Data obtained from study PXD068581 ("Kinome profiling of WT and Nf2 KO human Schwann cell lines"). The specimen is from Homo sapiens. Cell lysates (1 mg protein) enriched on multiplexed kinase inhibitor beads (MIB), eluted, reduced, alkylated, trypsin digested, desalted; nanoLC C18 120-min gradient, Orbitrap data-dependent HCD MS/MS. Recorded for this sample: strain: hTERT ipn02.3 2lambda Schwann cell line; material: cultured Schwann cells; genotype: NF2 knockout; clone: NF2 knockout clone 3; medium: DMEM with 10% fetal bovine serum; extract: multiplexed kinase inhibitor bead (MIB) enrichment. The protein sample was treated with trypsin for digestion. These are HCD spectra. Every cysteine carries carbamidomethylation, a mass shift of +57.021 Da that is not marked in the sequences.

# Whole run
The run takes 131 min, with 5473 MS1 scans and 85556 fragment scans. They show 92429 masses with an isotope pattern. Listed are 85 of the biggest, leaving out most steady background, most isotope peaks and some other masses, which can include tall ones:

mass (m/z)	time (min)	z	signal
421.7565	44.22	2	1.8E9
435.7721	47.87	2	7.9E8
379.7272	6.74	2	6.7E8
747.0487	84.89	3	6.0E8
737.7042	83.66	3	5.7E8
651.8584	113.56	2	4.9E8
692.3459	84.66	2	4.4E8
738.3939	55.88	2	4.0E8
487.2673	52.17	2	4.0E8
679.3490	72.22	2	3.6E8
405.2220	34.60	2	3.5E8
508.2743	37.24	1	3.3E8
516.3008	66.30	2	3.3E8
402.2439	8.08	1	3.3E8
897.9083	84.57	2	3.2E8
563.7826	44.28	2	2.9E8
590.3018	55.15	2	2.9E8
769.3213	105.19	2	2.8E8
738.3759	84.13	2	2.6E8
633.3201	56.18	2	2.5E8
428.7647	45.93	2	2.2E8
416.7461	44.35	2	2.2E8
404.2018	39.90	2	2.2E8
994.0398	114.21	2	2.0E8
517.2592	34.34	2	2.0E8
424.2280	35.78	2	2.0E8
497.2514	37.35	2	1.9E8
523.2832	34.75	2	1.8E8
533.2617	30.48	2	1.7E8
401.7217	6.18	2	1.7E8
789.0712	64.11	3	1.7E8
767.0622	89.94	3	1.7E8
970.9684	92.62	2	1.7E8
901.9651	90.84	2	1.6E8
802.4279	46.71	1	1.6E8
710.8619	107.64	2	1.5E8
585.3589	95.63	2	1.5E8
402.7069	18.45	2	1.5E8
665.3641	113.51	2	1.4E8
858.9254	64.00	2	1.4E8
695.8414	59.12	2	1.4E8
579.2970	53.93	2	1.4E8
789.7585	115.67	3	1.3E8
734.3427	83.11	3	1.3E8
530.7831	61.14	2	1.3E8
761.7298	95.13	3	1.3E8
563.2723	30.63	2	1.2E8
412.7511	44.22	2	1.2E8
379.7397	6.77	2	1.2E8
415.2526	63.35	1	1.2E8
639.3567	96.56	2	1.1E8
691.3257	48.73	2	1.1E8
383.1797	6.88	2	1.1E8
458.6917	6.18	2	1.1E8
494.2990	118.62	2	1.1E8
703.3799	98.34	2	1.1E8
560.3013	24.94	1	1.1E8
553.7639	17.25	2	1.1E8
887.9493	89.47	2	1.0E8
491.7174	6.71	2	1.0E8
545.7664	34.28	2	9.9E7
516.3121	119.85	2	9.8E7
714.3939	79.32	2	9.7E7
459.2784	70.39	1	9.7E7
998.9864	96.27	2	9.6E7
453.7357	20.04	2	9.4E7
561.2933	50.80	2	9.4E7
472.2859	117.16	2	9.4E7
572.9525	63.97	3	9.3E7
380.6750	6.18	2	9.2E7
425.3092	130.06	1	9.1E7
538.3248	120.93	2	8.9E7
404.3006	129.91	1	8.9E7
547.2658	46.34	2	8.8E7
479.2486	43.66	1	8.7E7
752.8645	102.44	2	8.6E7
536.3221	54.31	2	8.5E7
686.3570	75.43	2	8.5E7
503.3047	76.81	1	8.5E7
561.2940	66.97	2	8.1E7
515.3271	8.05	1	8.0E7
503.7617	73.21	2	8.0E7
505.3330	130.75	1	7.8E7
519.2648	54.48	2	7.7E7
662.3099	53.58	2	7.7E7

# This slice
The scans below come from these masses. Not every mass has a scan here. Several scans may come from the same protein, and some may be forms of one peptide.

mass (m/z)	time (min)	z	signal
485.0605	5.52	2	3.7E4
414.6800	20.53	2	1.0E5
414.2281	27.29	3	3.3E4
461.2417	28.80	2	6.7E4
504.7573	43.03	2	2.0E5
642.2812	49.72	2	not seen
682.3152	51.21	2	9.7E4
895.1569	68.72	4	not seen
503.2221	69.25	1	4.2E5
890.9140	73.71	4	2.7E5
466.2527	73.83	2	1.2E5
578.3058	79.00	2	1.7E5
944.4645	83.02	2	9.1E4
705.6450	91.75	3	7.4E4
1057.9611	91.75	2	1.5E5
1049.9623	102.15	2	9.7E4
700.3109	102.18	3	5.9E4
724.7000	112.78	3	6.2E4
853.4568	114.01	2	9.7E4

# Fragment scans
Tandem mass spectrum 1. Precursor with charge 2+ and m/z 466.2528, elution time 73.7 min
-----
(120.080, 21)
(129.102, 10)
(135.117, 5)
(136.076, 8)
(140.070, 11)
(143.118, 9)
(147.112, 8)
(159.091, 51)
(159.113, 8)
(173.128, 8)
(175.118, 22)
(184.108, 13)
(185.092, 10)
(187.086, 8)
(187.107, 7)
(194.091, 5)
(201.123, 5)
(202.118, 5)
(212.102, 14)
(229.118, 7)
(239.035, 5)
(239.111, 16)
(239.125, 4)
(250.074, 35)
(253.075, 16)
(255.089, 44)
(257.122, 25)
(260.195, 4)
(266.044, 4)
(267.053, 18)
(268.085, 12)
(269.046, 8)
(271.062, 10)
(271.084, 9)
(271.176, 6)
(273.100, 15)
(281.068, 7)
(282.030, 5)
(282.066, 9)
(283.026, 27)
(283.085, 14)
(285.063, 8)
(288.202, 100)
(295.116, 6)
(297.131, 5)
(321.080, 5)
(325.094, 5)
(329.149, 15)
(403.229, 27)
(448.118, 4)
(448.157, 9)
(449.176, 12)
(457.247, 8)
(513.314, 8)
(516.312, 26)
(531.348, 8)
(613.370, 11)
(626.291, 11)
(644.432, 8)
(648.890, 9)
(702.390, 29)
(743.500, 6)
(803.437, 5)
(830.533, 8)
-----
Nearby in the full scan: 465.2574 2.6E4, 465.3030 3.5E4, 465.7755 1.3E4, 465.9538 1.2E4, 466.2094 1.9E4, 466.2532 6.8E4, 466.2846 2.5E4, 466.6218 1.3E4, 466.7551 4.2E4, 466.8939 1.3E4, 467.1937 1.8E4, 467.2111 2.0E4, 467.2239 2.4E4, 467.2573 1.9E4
Proposed peptide: QTWLDLR
Assignment confidence: 99%
What each peak is:
175.118	y1
288.202	y2
403.229	y3
516.312	y4
702.390	y5
803.437	y6
271.176	y2-NH3
212.102	b2-H2O
626.291	b5-H2O
202.118	a2
457.247	prec-H2O 2+
159.091	imm W

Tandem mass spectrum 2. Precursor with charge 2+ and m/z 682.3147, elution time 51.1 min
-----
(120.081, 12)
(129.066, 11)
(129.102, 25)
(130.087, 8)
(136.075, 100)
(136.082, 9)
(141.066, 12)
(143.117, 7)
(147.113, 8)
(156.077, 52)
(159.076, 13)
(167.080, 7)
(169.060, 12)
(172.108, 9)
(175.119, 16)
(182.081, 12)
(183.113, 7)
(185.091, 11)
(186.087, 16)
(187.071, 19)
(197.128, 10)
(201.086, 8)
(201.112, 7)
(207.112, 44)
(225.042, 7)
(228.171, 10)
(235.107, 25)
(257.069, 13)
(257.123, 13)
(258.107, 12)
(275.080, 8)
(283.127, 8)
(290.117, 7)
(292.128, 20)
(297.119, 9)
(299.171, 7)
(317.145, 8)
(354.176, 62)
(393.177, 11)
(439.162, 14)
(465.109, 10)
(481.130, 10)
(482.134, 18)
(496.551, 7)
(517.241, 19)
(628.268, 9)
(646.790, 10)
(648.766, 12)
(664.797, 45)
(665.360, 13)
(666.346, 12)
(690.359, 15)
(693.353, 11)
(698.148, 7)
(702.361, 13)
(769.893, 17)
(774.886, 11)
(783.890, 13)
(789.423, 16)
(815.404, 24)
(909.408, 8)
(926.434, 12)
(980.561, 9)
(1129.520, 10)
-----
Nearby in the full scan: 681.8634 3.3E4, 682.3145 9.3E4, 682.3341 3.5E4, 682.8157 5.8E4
Proposed peptide: YAGEQGLQYPTH
Assignment confidence: 99%
What each peak is:
156.077	y1
257.123	y2
354.176	y3
517.241	y4
815.404	y7
1129.520	y10
235.107	b2
292.128	b3
628.268	y5-NH3
926.434	y8-NH3
207.112	a2
258.107	internal-AGE
299.171	internal-QGL
136.075	imm Y

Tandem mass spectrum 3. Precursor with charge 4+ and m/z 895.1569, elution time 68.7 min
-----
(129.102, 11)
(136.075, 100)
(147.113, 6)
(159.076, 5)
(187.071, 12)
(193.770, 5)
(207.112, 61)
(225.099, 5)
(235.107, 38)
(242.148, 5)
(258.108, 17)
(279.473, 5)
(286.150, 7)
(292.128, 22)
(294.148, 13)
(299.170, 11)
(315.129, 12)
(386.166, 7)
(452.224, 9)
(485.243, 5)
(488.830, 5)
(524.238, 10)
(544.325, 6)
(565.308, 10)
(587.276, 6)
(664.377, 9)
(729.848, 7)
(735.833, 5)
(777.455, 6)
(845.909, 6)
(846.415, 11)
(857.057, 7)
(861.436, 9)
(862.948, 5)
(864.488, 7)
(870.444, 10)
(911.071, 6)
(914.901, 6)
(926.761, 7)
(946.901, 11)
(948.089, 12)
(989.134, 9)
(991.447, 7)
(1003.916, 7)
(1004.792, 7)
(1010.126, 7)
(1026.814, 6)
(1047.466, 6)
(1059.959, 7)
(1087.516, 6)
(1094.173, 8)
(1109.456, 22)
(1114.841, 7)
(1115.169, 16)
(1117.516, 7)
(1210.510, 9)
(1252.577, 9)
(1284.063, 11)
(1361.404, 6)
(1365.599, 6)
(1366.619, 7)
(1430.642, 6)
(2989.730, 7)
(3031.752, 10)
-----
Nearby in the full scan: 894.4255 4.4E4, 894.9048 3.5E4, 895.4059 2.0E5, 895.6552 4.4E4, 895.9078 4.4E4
Proposed peptide: YAGEQGLQYPTHLINPSASHSDTPETEETEM[Oxidation]K with an M+1 precursor
Assignment confidence: 90%
What each peak is:
147.113	y1
294.148	y2
524.238	y4
1109.456	y9
1210.510	y10
1059.959	y19 2+
1284.063	y23 2+
1365.599	y24 2+
1010.126	y27 3+
1114.841	y30 3+
235.107	b2
292.128	b3
729.848	b13 2+
129.102	y1-H2O
1117.516	b21-H2O 2+
207.112	a2
159.076	internal-SA
187.071	internal-GE
225.099	internal-SH
242.148	internal-LQ
258.108	internal-EQ
299.170	internal-QGL
315.129	internal-GEQ
386.166	internal-AGEQ
136.075	imm Y
1115.169	y30 3+ M+1

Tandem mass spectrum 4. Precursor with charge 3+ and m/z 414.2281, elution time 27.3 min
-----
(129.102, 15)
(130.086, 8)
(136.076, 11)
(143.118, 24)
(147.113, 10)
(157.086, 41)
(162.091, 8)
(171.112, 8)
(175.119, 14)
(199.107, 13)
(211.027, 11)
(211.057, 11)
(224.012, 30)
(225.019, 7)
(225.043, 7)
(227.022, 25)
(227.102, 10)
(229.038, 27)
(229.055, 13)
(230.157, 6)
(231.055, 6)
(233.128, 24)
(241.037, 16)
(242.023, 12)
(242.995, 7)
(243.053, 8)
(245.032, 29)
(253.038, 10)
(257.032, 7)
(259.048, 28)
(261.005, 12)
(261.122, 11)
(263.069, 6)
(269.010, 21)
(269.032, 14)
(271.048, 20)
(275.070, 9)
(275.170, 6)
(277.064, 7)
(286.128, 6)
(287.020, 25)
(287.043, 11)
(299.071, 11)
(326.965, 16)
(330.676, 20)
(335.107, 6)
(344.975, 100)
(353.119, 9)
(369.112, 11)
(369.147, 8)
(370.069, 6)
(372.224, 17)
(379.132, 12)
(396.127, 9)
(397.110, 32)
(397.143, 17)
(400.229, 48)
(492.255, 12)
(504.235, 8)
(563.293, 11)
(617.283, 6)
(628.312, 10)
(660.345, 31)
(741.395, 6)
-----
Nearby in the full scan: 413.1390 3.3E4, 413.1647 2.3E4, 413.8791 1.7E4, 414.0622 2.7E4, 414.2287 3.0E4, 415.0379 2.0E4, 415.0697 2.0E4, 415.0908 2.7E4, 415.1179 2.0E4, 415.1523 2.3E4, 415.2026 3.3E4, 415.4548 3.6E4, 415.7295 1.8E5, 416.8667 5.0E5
Proposed peptide: KPLCELQPGAK
Assignment confidence: 75%
What each peak is:
147.113	y1
275.170	y3
372.224	y4
628.312	b5
741.395	b6
129.102	y1-H2O
130.086	y1-NH3

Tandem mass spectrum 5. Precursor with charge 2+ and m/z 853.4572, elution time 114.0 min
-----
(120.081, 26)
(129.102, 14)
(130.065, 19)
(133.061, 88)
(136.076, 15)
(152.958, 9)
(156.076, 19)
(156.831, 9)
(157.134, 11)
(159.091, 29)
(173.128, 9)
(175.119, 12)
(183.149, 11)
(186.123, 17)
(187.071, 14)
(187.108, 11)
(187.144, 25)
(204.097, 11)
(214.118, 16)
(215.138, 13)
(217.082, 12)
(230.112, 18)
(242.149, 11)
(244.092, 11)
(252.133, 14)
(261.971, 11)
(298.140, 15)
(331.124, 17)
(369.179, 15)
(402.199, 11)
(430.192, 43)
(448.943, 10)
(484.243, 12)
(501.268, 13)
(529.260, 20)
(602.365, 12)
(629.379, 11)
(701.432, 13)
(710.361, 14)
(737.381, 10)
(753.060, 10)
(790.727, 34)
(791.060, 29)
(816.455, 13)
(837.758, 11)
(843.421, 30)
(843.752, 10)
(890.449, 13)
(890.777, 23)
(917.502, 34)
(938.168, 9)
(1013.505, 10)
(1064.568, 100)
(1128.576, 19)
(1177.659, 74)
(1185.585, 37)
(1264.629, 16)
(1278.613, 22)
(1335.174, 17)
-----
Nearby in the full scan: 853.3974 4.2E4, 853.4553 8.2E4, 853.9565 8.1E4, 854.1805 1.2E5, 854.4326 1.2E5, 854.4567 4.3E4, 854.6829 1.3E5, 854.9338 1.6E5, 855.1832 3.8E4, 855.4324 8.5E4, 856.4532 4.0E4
Proposed peptide: VSENVIFTDVNSILR
Assignment confidence: 99%
What each peak is:
175.119	y1
602.365	y5
701.432	y6
816.455	y7
917.502	y8
1064.568	y9
1177.659	y10
187.108	b2
430.192	b4
529.260	b5
890.449	b8
298.140	b3-H2O
402.199	a4
501.268	a5
331.124	internal-SEN
120.081	imm F

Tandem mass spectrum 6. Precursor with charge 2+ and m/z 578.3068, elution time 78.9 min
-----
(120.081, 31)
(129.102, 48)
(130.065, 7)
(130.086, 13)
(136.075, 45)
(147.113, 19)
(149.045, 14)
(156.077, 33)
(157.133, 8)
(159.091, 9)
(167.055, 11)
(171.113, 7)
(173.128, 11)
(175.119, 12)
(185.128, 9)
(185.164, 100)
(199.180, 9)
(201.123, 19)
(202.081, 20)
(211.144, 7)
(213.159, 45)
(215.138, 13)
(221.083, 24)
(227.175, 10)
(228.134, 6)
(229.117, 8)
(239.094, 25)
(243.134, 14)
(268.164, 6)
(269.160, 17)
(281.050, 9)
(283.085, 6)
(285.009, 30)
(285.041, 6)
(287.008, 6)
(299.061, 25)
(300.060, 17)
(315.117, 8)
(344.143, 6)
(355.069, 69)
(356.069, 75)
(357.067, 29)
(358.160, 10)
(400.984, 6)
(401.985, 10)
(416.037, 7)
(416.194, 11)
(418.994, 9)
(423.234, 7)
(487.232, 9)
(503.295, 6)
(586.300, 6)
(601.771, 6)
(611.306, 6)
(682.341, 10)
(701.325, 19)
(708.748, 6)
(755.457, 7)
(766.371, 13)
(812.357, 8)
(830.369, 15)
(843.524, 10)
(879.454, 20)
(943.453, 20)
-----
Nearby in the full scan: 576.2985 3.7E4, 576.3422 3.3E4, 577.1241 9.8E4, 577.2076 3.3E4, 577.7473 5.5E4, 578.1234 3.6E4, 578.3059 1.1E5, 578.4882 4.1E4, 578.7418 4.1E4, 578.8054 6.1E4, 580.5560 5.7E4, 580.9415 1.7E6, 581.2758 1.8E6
Proposed peptide: VILEDVAM[Oxidation]LH
Assignment confidence: 99%
What each peak is:
156.077	y1
269.160	y2
416.194	y3
487.232	y4
586.300	y5
701.325	y6
830.369	y7
943.453	y8
213.159	b2
423.234	y4-CH4SO
766.371	y7-CH4SO
812.357	y7-H2O
879.454	y8-CH4SO
185.164	a2
344.143	internal-EDV
358.160	internal-LED

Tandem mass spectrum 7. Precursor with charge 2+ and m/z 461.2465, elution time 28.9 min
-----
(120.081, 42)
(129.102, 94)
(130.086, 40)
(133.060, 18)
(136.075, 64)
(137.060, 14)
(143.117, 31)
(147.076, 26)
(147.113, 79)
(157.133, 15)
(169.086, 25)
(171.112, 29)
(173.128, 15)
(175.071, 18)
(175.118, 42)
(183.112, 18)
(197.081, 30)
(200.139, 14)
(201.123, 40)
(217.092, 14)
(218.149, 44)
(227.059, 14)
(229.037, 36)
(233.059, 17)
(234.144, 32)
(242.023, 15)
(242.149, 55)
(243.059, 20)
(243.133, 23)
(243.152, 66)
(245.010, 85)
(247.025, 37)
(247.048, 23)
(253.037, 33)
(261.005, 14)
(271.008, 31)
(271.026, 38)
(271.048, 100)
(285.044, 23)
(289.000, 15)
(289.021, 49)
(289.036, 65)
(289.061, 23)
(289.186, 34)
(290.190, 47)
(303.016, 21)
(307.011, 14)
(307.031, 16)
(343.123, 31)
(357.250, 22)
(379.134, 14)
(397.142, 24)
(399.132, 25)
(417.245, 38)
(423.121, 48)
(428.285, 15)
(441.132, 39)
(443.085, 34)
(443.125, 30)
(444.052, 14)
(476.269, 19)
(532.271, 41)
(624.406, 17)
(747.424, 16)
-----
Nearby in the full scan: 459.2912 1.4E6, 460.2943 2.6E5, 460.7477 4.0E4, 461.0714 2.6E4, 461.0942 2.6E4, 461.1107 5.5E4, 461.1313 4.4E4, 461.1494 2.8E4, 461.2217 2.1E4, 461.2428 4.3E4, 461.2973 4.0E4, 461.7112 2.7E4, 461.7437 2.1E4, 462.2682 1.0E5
Proposed peptide: SSASILESK
Assignment confidence: 55%
What each peak is:
147.113	y1
234.144	y2
476.269	y4
747.424	y7
175.071	b2
129.102	y1-H2O
130.086	y1-NH3
147.076	a2

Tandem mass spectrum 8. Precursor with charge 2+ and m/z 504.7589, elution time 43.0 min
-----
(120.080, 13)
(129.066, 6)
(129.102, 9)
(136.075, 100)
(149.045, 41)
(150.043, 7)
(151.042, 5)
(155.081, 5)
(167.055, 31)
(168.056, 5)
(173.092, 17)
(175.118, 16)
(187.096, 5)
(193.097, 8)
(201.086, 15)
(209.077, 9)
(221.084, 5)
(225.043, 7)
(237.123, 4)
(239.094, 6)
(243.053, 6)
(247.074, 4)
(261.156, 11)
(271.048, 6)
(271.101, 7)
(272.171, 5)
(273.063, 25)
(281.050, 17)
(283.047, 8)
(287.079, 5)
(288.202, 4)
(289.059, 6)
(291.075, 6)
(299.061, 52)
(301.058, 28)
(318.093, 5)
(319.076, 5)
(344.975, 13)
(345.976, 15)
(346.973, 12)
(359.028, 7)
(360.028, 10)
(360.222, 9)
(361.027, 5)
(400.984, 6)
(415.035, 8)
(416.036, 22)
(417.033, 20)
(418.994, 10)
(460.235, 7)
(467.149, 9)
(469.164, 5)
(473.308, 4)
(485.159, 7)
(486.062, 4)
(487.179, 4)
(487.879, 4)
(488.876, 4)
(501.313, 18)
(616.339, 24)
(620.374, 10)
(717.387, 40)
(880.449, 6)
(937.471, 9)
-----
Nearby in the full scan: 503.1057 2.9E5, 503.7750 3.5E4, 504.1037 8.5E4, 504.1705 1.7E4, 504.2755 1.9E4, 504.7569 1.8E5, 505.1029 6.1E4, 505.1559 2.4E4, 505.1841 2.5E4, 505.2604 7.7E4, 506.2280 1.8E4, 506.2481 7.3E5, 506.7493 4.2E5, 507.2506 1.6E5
Proposed peptide: AGYTDNLVR
Assignment confidence: 99%
What each peak is:
175.118	y1
501.313	y4
616.339	y5
717.387	y6
880.449	y7
937.471	y8
129.066	b2
460.235	y8-H2O 2+
136.075	imm Y

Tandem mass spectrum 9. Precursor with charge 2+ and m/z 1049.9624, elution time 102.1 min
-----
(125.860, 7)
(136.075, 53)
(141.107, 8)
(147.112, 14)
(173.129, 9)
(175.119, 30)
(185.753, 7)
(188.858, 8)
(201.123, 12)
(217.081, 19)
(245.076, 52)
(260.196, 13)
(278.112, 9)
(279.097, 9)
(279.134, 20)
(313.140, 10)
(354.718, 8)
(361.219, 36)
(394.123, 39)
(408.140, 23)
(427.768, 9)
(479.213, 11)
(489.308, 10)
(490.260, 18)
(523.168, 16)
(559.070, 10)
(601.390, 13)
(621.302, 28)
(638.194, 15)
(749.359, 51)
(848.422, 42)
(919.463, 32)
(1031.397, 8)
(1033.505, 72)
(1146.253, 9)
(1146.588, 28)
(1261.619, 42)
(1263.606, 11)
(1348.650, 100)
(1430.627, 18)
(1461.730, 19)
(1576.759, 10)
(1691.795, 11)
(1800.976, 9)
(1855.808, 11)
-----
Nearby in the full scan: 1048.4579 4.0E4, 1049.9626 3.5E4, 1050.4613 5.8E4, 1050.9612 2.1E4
Proposed peptide: DEYDDLSDLNAVQMESVR
Assignment confidence: 99%
What each peak is:
175.119	y1
361.219	y3
490.260	y4
621.302	y5
749.359	y6
848.422	y7
919.463	y8
1033.505	y9
1146.588	y10
1261.619	y11
1348.650	y12
1461.730	y13
1576.759	y14
1691.795	y15
245.076	b2
408.140	b3
523.168	b4
638.194	b5
217.081	a2
173.129	internal-LS-CO
201.123	internal-LS
279.097	internal-YD
394.123	internal-YDD
136.075	imm Y

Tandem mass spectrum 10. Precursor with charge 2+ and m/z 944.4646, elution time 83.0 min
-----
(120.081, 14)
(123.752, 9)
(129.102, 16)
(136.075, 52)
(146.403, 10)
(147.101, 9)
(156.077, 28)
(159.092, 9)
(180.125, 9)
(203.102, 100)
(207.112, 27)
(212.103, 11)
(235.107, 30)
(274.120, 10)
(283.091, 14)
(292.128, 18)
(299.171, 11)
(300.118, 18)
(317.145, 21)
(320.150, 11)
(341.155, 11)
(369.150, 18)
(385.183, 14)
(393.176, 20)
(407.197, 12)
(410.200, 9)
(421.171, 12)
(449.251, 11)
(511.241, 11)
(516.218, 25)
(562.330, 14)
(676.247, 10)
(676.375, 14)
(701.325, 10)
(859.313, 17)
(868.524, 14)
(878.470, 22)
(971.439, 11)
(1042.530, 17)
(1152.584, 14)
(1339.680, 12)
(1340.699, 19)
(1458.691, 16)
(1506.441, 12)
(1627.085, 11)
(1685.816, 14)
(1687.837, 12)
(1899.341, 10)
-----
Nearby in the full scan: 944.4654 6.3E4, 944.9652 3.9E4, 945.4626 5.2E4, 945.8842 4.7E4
Against scan 2, the neutral mass is about 524.30 Da heavier. Shared peaks include that scan's b2 and b3. Moved by the same mass: that scan's y3 to 878.470 (y8 here), y7 to 1339.680 (y12 here).
Proposed peptide: YAGEQGLQYPTHLINPS
Assignment confidence: 99%
What each peak is:
203.102	y2
317.145	y3
878.470	y8
1339.680	y12
235.107	b2
292.128	b3
421.171	b4
1458.691	b13
1685.816	b15
300.118	y3-NH3
274.120	b3-H2O
701.325	b7-H2O
207.112	a2
393.176	a4
212.103	internal-NP
299.171	internal-QGL
449.251	internal-PTHL
562.330	internal-PTHLI
676.375	internal-PTHLIN
136.075	imm Y

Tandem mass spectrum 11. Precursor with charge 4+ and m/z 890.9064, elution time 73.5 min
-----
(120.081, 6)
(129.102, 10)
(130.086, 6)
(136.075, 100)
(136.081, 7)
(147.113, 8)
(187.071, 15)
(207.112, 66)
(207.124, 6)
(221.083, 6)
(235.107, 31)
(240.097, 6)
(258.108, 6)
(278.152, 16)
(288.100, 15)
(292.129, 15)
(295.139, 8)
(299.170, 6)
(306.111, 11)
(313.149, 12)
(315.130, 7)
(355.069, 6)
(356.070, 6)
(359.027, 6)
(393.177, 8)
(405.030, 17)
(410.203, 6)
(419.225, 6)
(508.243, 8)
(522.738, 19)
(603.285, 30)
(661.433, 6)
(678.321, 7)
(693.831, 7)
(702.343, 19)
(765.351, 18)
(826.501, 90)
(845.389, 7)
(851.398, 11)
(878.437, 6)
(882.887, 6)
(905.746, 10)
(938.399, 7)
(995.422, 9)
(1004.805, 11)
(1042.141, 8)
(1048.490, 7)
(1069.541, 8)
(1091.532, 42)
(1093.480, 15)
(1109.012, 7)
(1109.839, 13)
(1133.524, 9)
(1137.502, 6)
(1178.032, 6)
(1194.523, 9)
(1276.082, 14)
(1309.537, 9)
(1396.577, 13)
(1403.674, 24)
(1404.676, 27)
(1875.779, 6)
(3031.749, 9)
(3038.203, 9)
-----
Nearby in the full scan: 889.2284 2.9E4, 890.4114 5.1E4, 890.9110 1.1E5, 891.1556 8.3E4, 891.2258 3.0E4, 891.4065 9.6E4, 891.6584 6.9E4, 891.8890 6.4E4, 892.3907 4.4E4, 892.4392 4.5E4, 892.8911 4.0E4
Relative to scan 10, this peptide measures about 1672.68 Da heavier. The peaks in common include that scan's b2 and b3. Shifted by that mass: scan 10's y2 to 1875.779 (y17 here).
Proposed peptide: YAGEQGLQYPTHLINPSASHSDTPETEETEMK
Assignment confidence: 90%
What each peak is:
147.113	y1
278.152	y2
508.243	y4
1093.480	y9
1194.523	y10
1309.537	y11
1396.577	y12
1875.779	y17
938.399	y17 2+
995.422	y18 2+
1276.082	y23 2+
1004.805	y27 3+
235.107	b2
292.129	b3
129.102	y1-H2O
130.086	y1-NH3
207.112	a2
240.097	internal-AGE-H2O
258.108	internal-AGE
299.170	internal-QGL
315.130	internal-GEQ
136.075	imm Y

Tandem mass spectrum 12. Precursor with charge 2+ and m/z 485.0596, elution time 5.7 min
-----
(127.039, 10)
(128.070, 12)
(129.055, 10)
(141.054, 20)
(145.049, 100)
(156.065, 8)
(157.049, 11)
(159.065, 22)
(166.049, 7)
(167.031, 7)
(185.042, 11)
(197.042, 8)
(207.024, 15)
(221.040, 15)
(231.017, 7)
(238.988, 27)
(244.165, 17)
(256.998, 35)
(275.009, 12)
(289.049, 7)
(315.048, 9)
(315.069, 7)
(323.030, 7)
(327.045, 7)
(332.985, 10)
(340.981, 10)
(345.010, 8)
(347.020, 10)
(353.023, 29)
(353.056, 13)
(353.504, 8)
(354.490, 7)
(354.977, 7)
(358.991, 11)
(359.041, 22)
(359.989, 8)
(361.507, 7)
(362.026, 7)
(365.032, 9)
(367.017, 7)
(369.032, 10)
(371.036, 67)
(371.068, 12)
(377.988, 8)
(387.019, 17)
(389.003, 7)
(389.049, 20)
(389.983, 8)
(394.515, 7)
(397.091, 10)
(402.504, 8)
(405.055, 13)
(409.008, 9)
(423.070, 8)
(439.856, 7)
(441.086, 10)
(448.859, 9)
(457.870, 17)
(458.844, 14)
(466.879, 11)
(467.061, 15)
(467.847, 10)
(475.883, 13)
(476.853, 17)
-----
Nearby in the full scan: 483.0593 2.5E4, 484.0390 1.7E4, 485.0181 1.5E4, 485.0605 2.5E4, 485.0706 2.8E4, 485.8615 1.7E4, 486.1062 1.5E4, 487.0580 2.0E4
Proposed peptide: no confident match

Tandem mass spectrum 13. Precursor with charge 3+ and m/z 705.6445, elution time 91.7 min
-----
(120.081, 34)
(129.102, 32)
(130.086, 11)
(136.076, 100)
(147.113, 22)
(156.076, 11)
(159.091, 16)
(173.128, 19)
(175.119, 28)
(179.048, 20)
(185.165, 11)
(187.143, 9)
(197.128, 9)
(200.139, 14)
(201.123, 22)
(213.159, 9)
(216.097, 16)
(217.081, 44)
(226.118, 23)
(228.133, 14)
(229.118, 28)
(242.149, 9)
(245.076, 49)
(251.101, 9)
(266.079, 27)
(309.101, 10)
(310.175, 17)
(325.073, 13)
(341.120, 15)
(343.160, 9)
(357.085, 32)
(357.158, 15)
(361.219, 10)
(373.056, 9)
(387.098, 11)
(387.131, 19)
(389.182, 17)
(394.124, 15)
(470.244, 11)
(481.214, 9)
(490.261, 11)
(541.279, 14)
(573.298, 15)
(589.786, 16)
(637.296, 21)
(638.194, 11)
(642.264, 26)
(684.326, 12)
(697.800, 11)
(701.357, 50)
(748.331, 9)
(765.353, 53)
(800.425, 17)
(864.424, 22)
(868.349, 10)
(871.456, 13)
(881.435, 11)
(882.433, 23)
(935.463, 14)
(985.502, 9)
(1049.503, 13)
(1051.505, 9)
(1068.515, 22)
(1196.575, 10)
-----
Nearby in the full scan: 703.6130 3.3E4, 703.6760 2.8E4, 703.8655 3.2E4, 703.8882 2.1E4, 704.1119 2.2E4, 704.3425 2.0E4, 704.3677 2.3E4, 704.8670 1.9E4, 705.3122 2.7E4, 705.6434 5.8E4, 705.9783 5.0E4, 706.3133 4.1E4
Relative to scan 9, this peptide measures about 16.00 Da heavier. The peaks in common include scan 9's b2, b5, y1, y3 and y4. Shifted by that mass: scan 9's y5 to 637.296, y6 to 765.353, y7 to 864.424, y8 to 935.463, y9 to 1049.503.
Proposed peptide: DEYDDLSDLNAVQM[Oxidation]ESVR
Assignment confidence: 99%
What each peak is:
175.119	y1
361.219	y3
490.261	y4
637.296	y5
765.353	y6
864.424	y7
935.463	y8
1049.503	y9
245.076	b2
638.194	b5
573.298	y5-CH4SO
701.357	y6-CH4SO
748.331	y6-NH3
800.425	y7-CH4SO
871.456	y8-CH4SO
985.502	y9-CH4SO
217.081	a2
343.160	internal-DLN
394.124	internal-YDD
136.076	imm Y

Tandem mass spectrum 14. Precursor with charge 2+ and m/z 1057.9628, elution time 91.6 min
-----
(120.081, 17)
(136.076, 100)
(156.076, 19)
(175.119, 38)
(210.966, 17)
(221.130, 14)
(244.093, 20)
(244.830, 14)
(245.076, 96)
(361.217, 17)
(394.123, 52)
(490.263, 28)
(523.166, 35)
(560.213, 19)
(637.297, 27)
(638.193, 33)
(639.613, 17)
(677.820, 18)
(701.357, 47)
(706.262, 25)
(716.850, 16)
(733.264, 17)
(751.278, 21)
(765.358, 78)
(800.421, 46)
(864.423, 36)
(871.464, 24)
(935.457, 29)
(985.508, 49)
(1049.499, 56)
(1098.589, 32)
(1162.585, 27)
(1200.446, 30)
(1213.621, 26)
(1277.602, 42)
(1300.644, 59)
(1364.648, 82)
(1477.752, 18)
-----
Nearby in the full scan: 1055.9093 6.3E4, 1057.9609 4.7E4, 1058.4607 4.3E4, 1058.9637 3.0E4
Same neutral mass as scan 13, in a different charge state and at about the same time. The peaks in common include scan 13's y1, y3, y4, y5, y6, y7, y8 and y9.
Proposed peptide: DEYDDLSDLNAVQM[Oxidation]ESVR
Assignment confidence: 99%
What each peak is:
175.119	y1
361.217	y3
490.263	y4
637.297	y5
765.358	y6
864.423	y7
935.457	y8
1049.499	y9
1162.585	y10
1277.602	y11
1364.648	y12
245.076	b2
523.166	b4
638.193	b5
751.278	b6
701.357	y6-CH4SO
800.421	y7-CH4SO
871.464	y8-CH4SO
985.508	y9-CH4SO
1098.589	y10-CH4SO
1213.621	y11-CH4SO
1300.644	y12-CH4SO
733.264	b6-H2O
394.123	internal-YDD
136.076	imm Y

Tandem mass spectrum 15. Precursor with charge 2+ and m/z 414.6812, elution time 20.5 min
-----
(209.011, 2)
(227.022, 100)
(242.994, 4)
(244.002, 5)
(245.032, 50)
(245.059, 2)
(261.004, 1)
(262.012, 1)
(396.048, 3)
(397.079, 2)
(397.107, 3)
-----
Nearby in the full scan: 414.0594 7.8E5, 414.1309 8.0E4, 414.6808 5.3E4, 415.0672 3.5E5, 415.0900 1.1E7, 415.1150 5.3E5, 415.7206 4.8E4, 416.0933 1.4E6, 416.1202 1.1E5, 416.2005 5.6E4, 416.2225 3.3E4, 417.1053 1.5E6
Proposed peptide: unknown

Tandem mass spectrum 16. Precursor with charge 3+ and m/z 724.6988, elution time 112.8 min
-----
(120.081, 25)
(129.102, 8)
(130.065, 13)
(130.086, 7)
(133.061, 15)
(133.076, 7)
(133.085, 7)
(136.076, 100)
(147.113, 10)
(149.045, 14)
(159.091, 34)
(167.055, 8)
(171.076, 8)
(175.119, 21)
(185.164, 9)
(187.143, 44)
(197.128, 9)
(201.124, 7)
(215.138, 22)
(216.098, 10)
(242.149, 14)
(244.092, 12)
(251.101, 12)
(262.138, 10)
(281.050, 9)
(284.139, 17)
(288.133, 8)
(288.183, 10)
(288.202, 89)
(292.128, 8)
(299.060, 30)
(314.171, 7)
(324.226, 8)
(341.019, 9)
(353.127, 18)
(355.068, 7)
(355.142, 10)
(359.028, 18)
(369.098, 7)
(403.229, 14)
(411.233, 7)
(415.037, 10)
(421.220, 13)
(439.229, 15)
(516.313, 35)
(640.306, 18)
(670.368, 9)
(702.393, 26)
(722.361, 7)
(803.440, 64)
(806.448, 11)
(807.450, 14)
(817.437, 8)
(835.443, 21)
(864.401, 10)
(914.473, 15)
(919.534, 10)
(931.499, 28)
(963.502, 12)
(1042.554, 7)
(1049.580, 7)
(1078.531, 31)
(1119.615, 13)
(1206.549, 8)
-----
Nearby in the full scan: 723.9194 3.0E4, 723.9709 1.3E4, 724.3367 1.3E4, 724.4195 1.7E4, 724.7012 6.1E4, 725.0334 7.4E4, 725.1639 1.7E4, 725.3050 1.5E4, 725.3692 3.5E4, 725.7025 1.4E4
Against scan 1, this peptide measures about 1240.58 Da heavier. Shared peaks include scan 1's y1, y2, y3, y4, y5 and y6.
Proposed peptide: TLSHPWLQDYQTWLDLR
Assignment confidence: 99%
What each peak is:
175.119	y1
288.202	y2
403.229	y3
516.313	y4
702.393	y5
803.440	y6
931.499	y7
215.138	b2
439.229	b4
722.361	b6
835.443	b7
963.502	b8
1078.531	b9
914.473	y7-NH3
197.128	b2-H2O
421.220	b4-H2O
817.437	b7-H2O
187.143	a2
411.233	a4
807.450	a7
201.124	internal-LS
216.098	internal-QD-CO
242.149	internal-LQ
244.092	internal-QD
284.139	internal-PW
288.133	internal-TW
292.128	internal-YQ
640.306	internal-PWLQD
136.076	imm Y
159.091	imm W

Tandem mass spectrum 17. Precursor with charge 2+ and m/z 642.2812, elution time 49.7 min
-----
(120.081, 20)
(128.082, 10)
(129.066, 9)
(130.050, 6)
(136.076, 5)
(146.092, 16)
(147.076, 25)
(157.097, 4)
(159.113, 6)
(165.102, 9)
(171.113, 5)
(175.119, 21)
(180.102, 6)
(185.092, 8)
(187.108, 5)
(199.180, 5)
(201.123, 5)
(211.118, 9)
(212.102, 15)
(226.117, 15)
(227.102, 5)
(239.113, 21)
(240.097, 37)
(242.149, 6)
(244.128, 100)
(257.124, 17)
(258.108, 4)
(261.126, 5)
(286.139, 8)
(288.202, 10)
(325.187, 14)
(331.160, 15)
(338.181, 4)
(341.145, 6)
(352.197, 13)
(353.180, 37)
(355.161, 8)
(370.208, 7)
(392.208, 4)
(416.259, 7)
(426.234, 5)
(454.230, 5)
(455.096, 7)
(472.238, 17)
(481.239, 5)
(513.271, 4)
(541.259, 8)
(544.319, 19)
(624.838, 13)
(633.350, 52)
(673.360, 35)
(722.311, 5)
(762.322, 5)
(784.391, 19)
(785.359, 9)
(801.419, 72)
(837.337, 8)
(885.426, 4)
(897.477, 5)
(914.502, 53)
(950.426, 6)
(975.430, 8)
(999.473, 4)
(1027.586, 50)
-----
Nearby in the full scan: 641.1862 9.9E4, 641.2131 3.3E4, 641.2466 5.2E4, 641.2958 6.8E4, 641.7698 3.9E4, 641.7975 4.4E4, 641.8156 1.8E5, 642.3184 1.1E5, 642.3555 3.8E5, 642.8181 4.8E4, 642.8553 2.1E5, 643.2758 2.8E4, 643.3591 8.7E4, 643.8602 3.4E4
Proposed peptide: SVM[Oxidation]IDEDMTAR
Assignment confidence: 65%
What each peak is:
175.119	y1
722.311	y6
837.337	y7
950.426	y8
187.108	b2
159.113	a2
Likely interfering peptide: QQLLQEQQLR [z=2] - b2 257.124, y2 288.202, b3 370.208, y3 416.259, y4 544.319, y5 673.360, y6 801.419, y7 914.502, y8 1027.586

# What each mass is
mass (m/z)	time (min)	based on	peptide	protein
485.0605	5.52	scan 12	unknown	-
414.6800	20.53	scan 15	unknown	-
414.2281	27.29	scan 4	KPLCELQPGAK (uncertain)	EPRS1, if the peptide is right
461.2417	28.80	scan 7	SSASILESK (uncertain)	EPRS1, if the peptide is right
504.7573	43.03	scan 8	AGYTDNLVR	RACK1
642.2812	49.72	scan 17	SVM[Oxidation]IDEDMTAR (uncertain)	ILK, if the peptide is right
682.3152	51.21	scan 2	YAGEQGLQYPTH	PRKD1
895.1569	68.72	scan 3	YAGEQGLQYPTHLINPSASHSDTPETEETEM[Oxidation]K with an M+1 precursor	PRKD1
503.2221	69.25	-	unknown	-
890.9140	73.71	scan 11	YAGEQGLQYPTHLINPSASHSDTPETEETEMK	PRKD1
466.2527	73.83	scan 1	QTWLDLR	PRKD1 (or a close relative)
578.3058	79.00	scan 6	VILEDVAM[Oxidation]LH	EPRS1
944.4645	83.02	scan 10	YAGEQGLQYPTHLINPS	PRKD1
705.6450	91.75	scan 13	DEYDDLSDLNAVQM[Oxidation]ESVR	PGRMC2
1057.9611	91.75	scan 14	DEYDDLSDLNAVQM[Oxidation]ESVR	PGRMC2
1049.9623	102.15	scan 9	DEYDDLSDLNAVQMESVR	PGRMC2
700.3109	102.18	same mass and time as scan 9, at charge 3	DEYDDLSDLNAVQMESVR	PGRMC2
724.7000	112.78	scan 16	TLSHPWLQDYQTWLDLR	PRKD1
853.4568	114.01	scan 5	VSENVIFTDVNSILR	EPRS1

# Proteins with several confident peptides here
- Scans 1, 2, 3, 10, 11 and 16: 5 peptides of Serine/threonine-protein kinase D1 (PRKD1, Q15139). These scans cover residues 833-849 and 872-903 of its 912 residues. 1 of the peptides could also come from a close relative.
- Scans 5 and 6: 2 peptides of Bifunctional glutamate/proline--tRNA ligase (EPRS1, P07814). These scans cover residues 42-56 and 251-260 of its 1512 residues. Scans 4 and 7 may belong here too.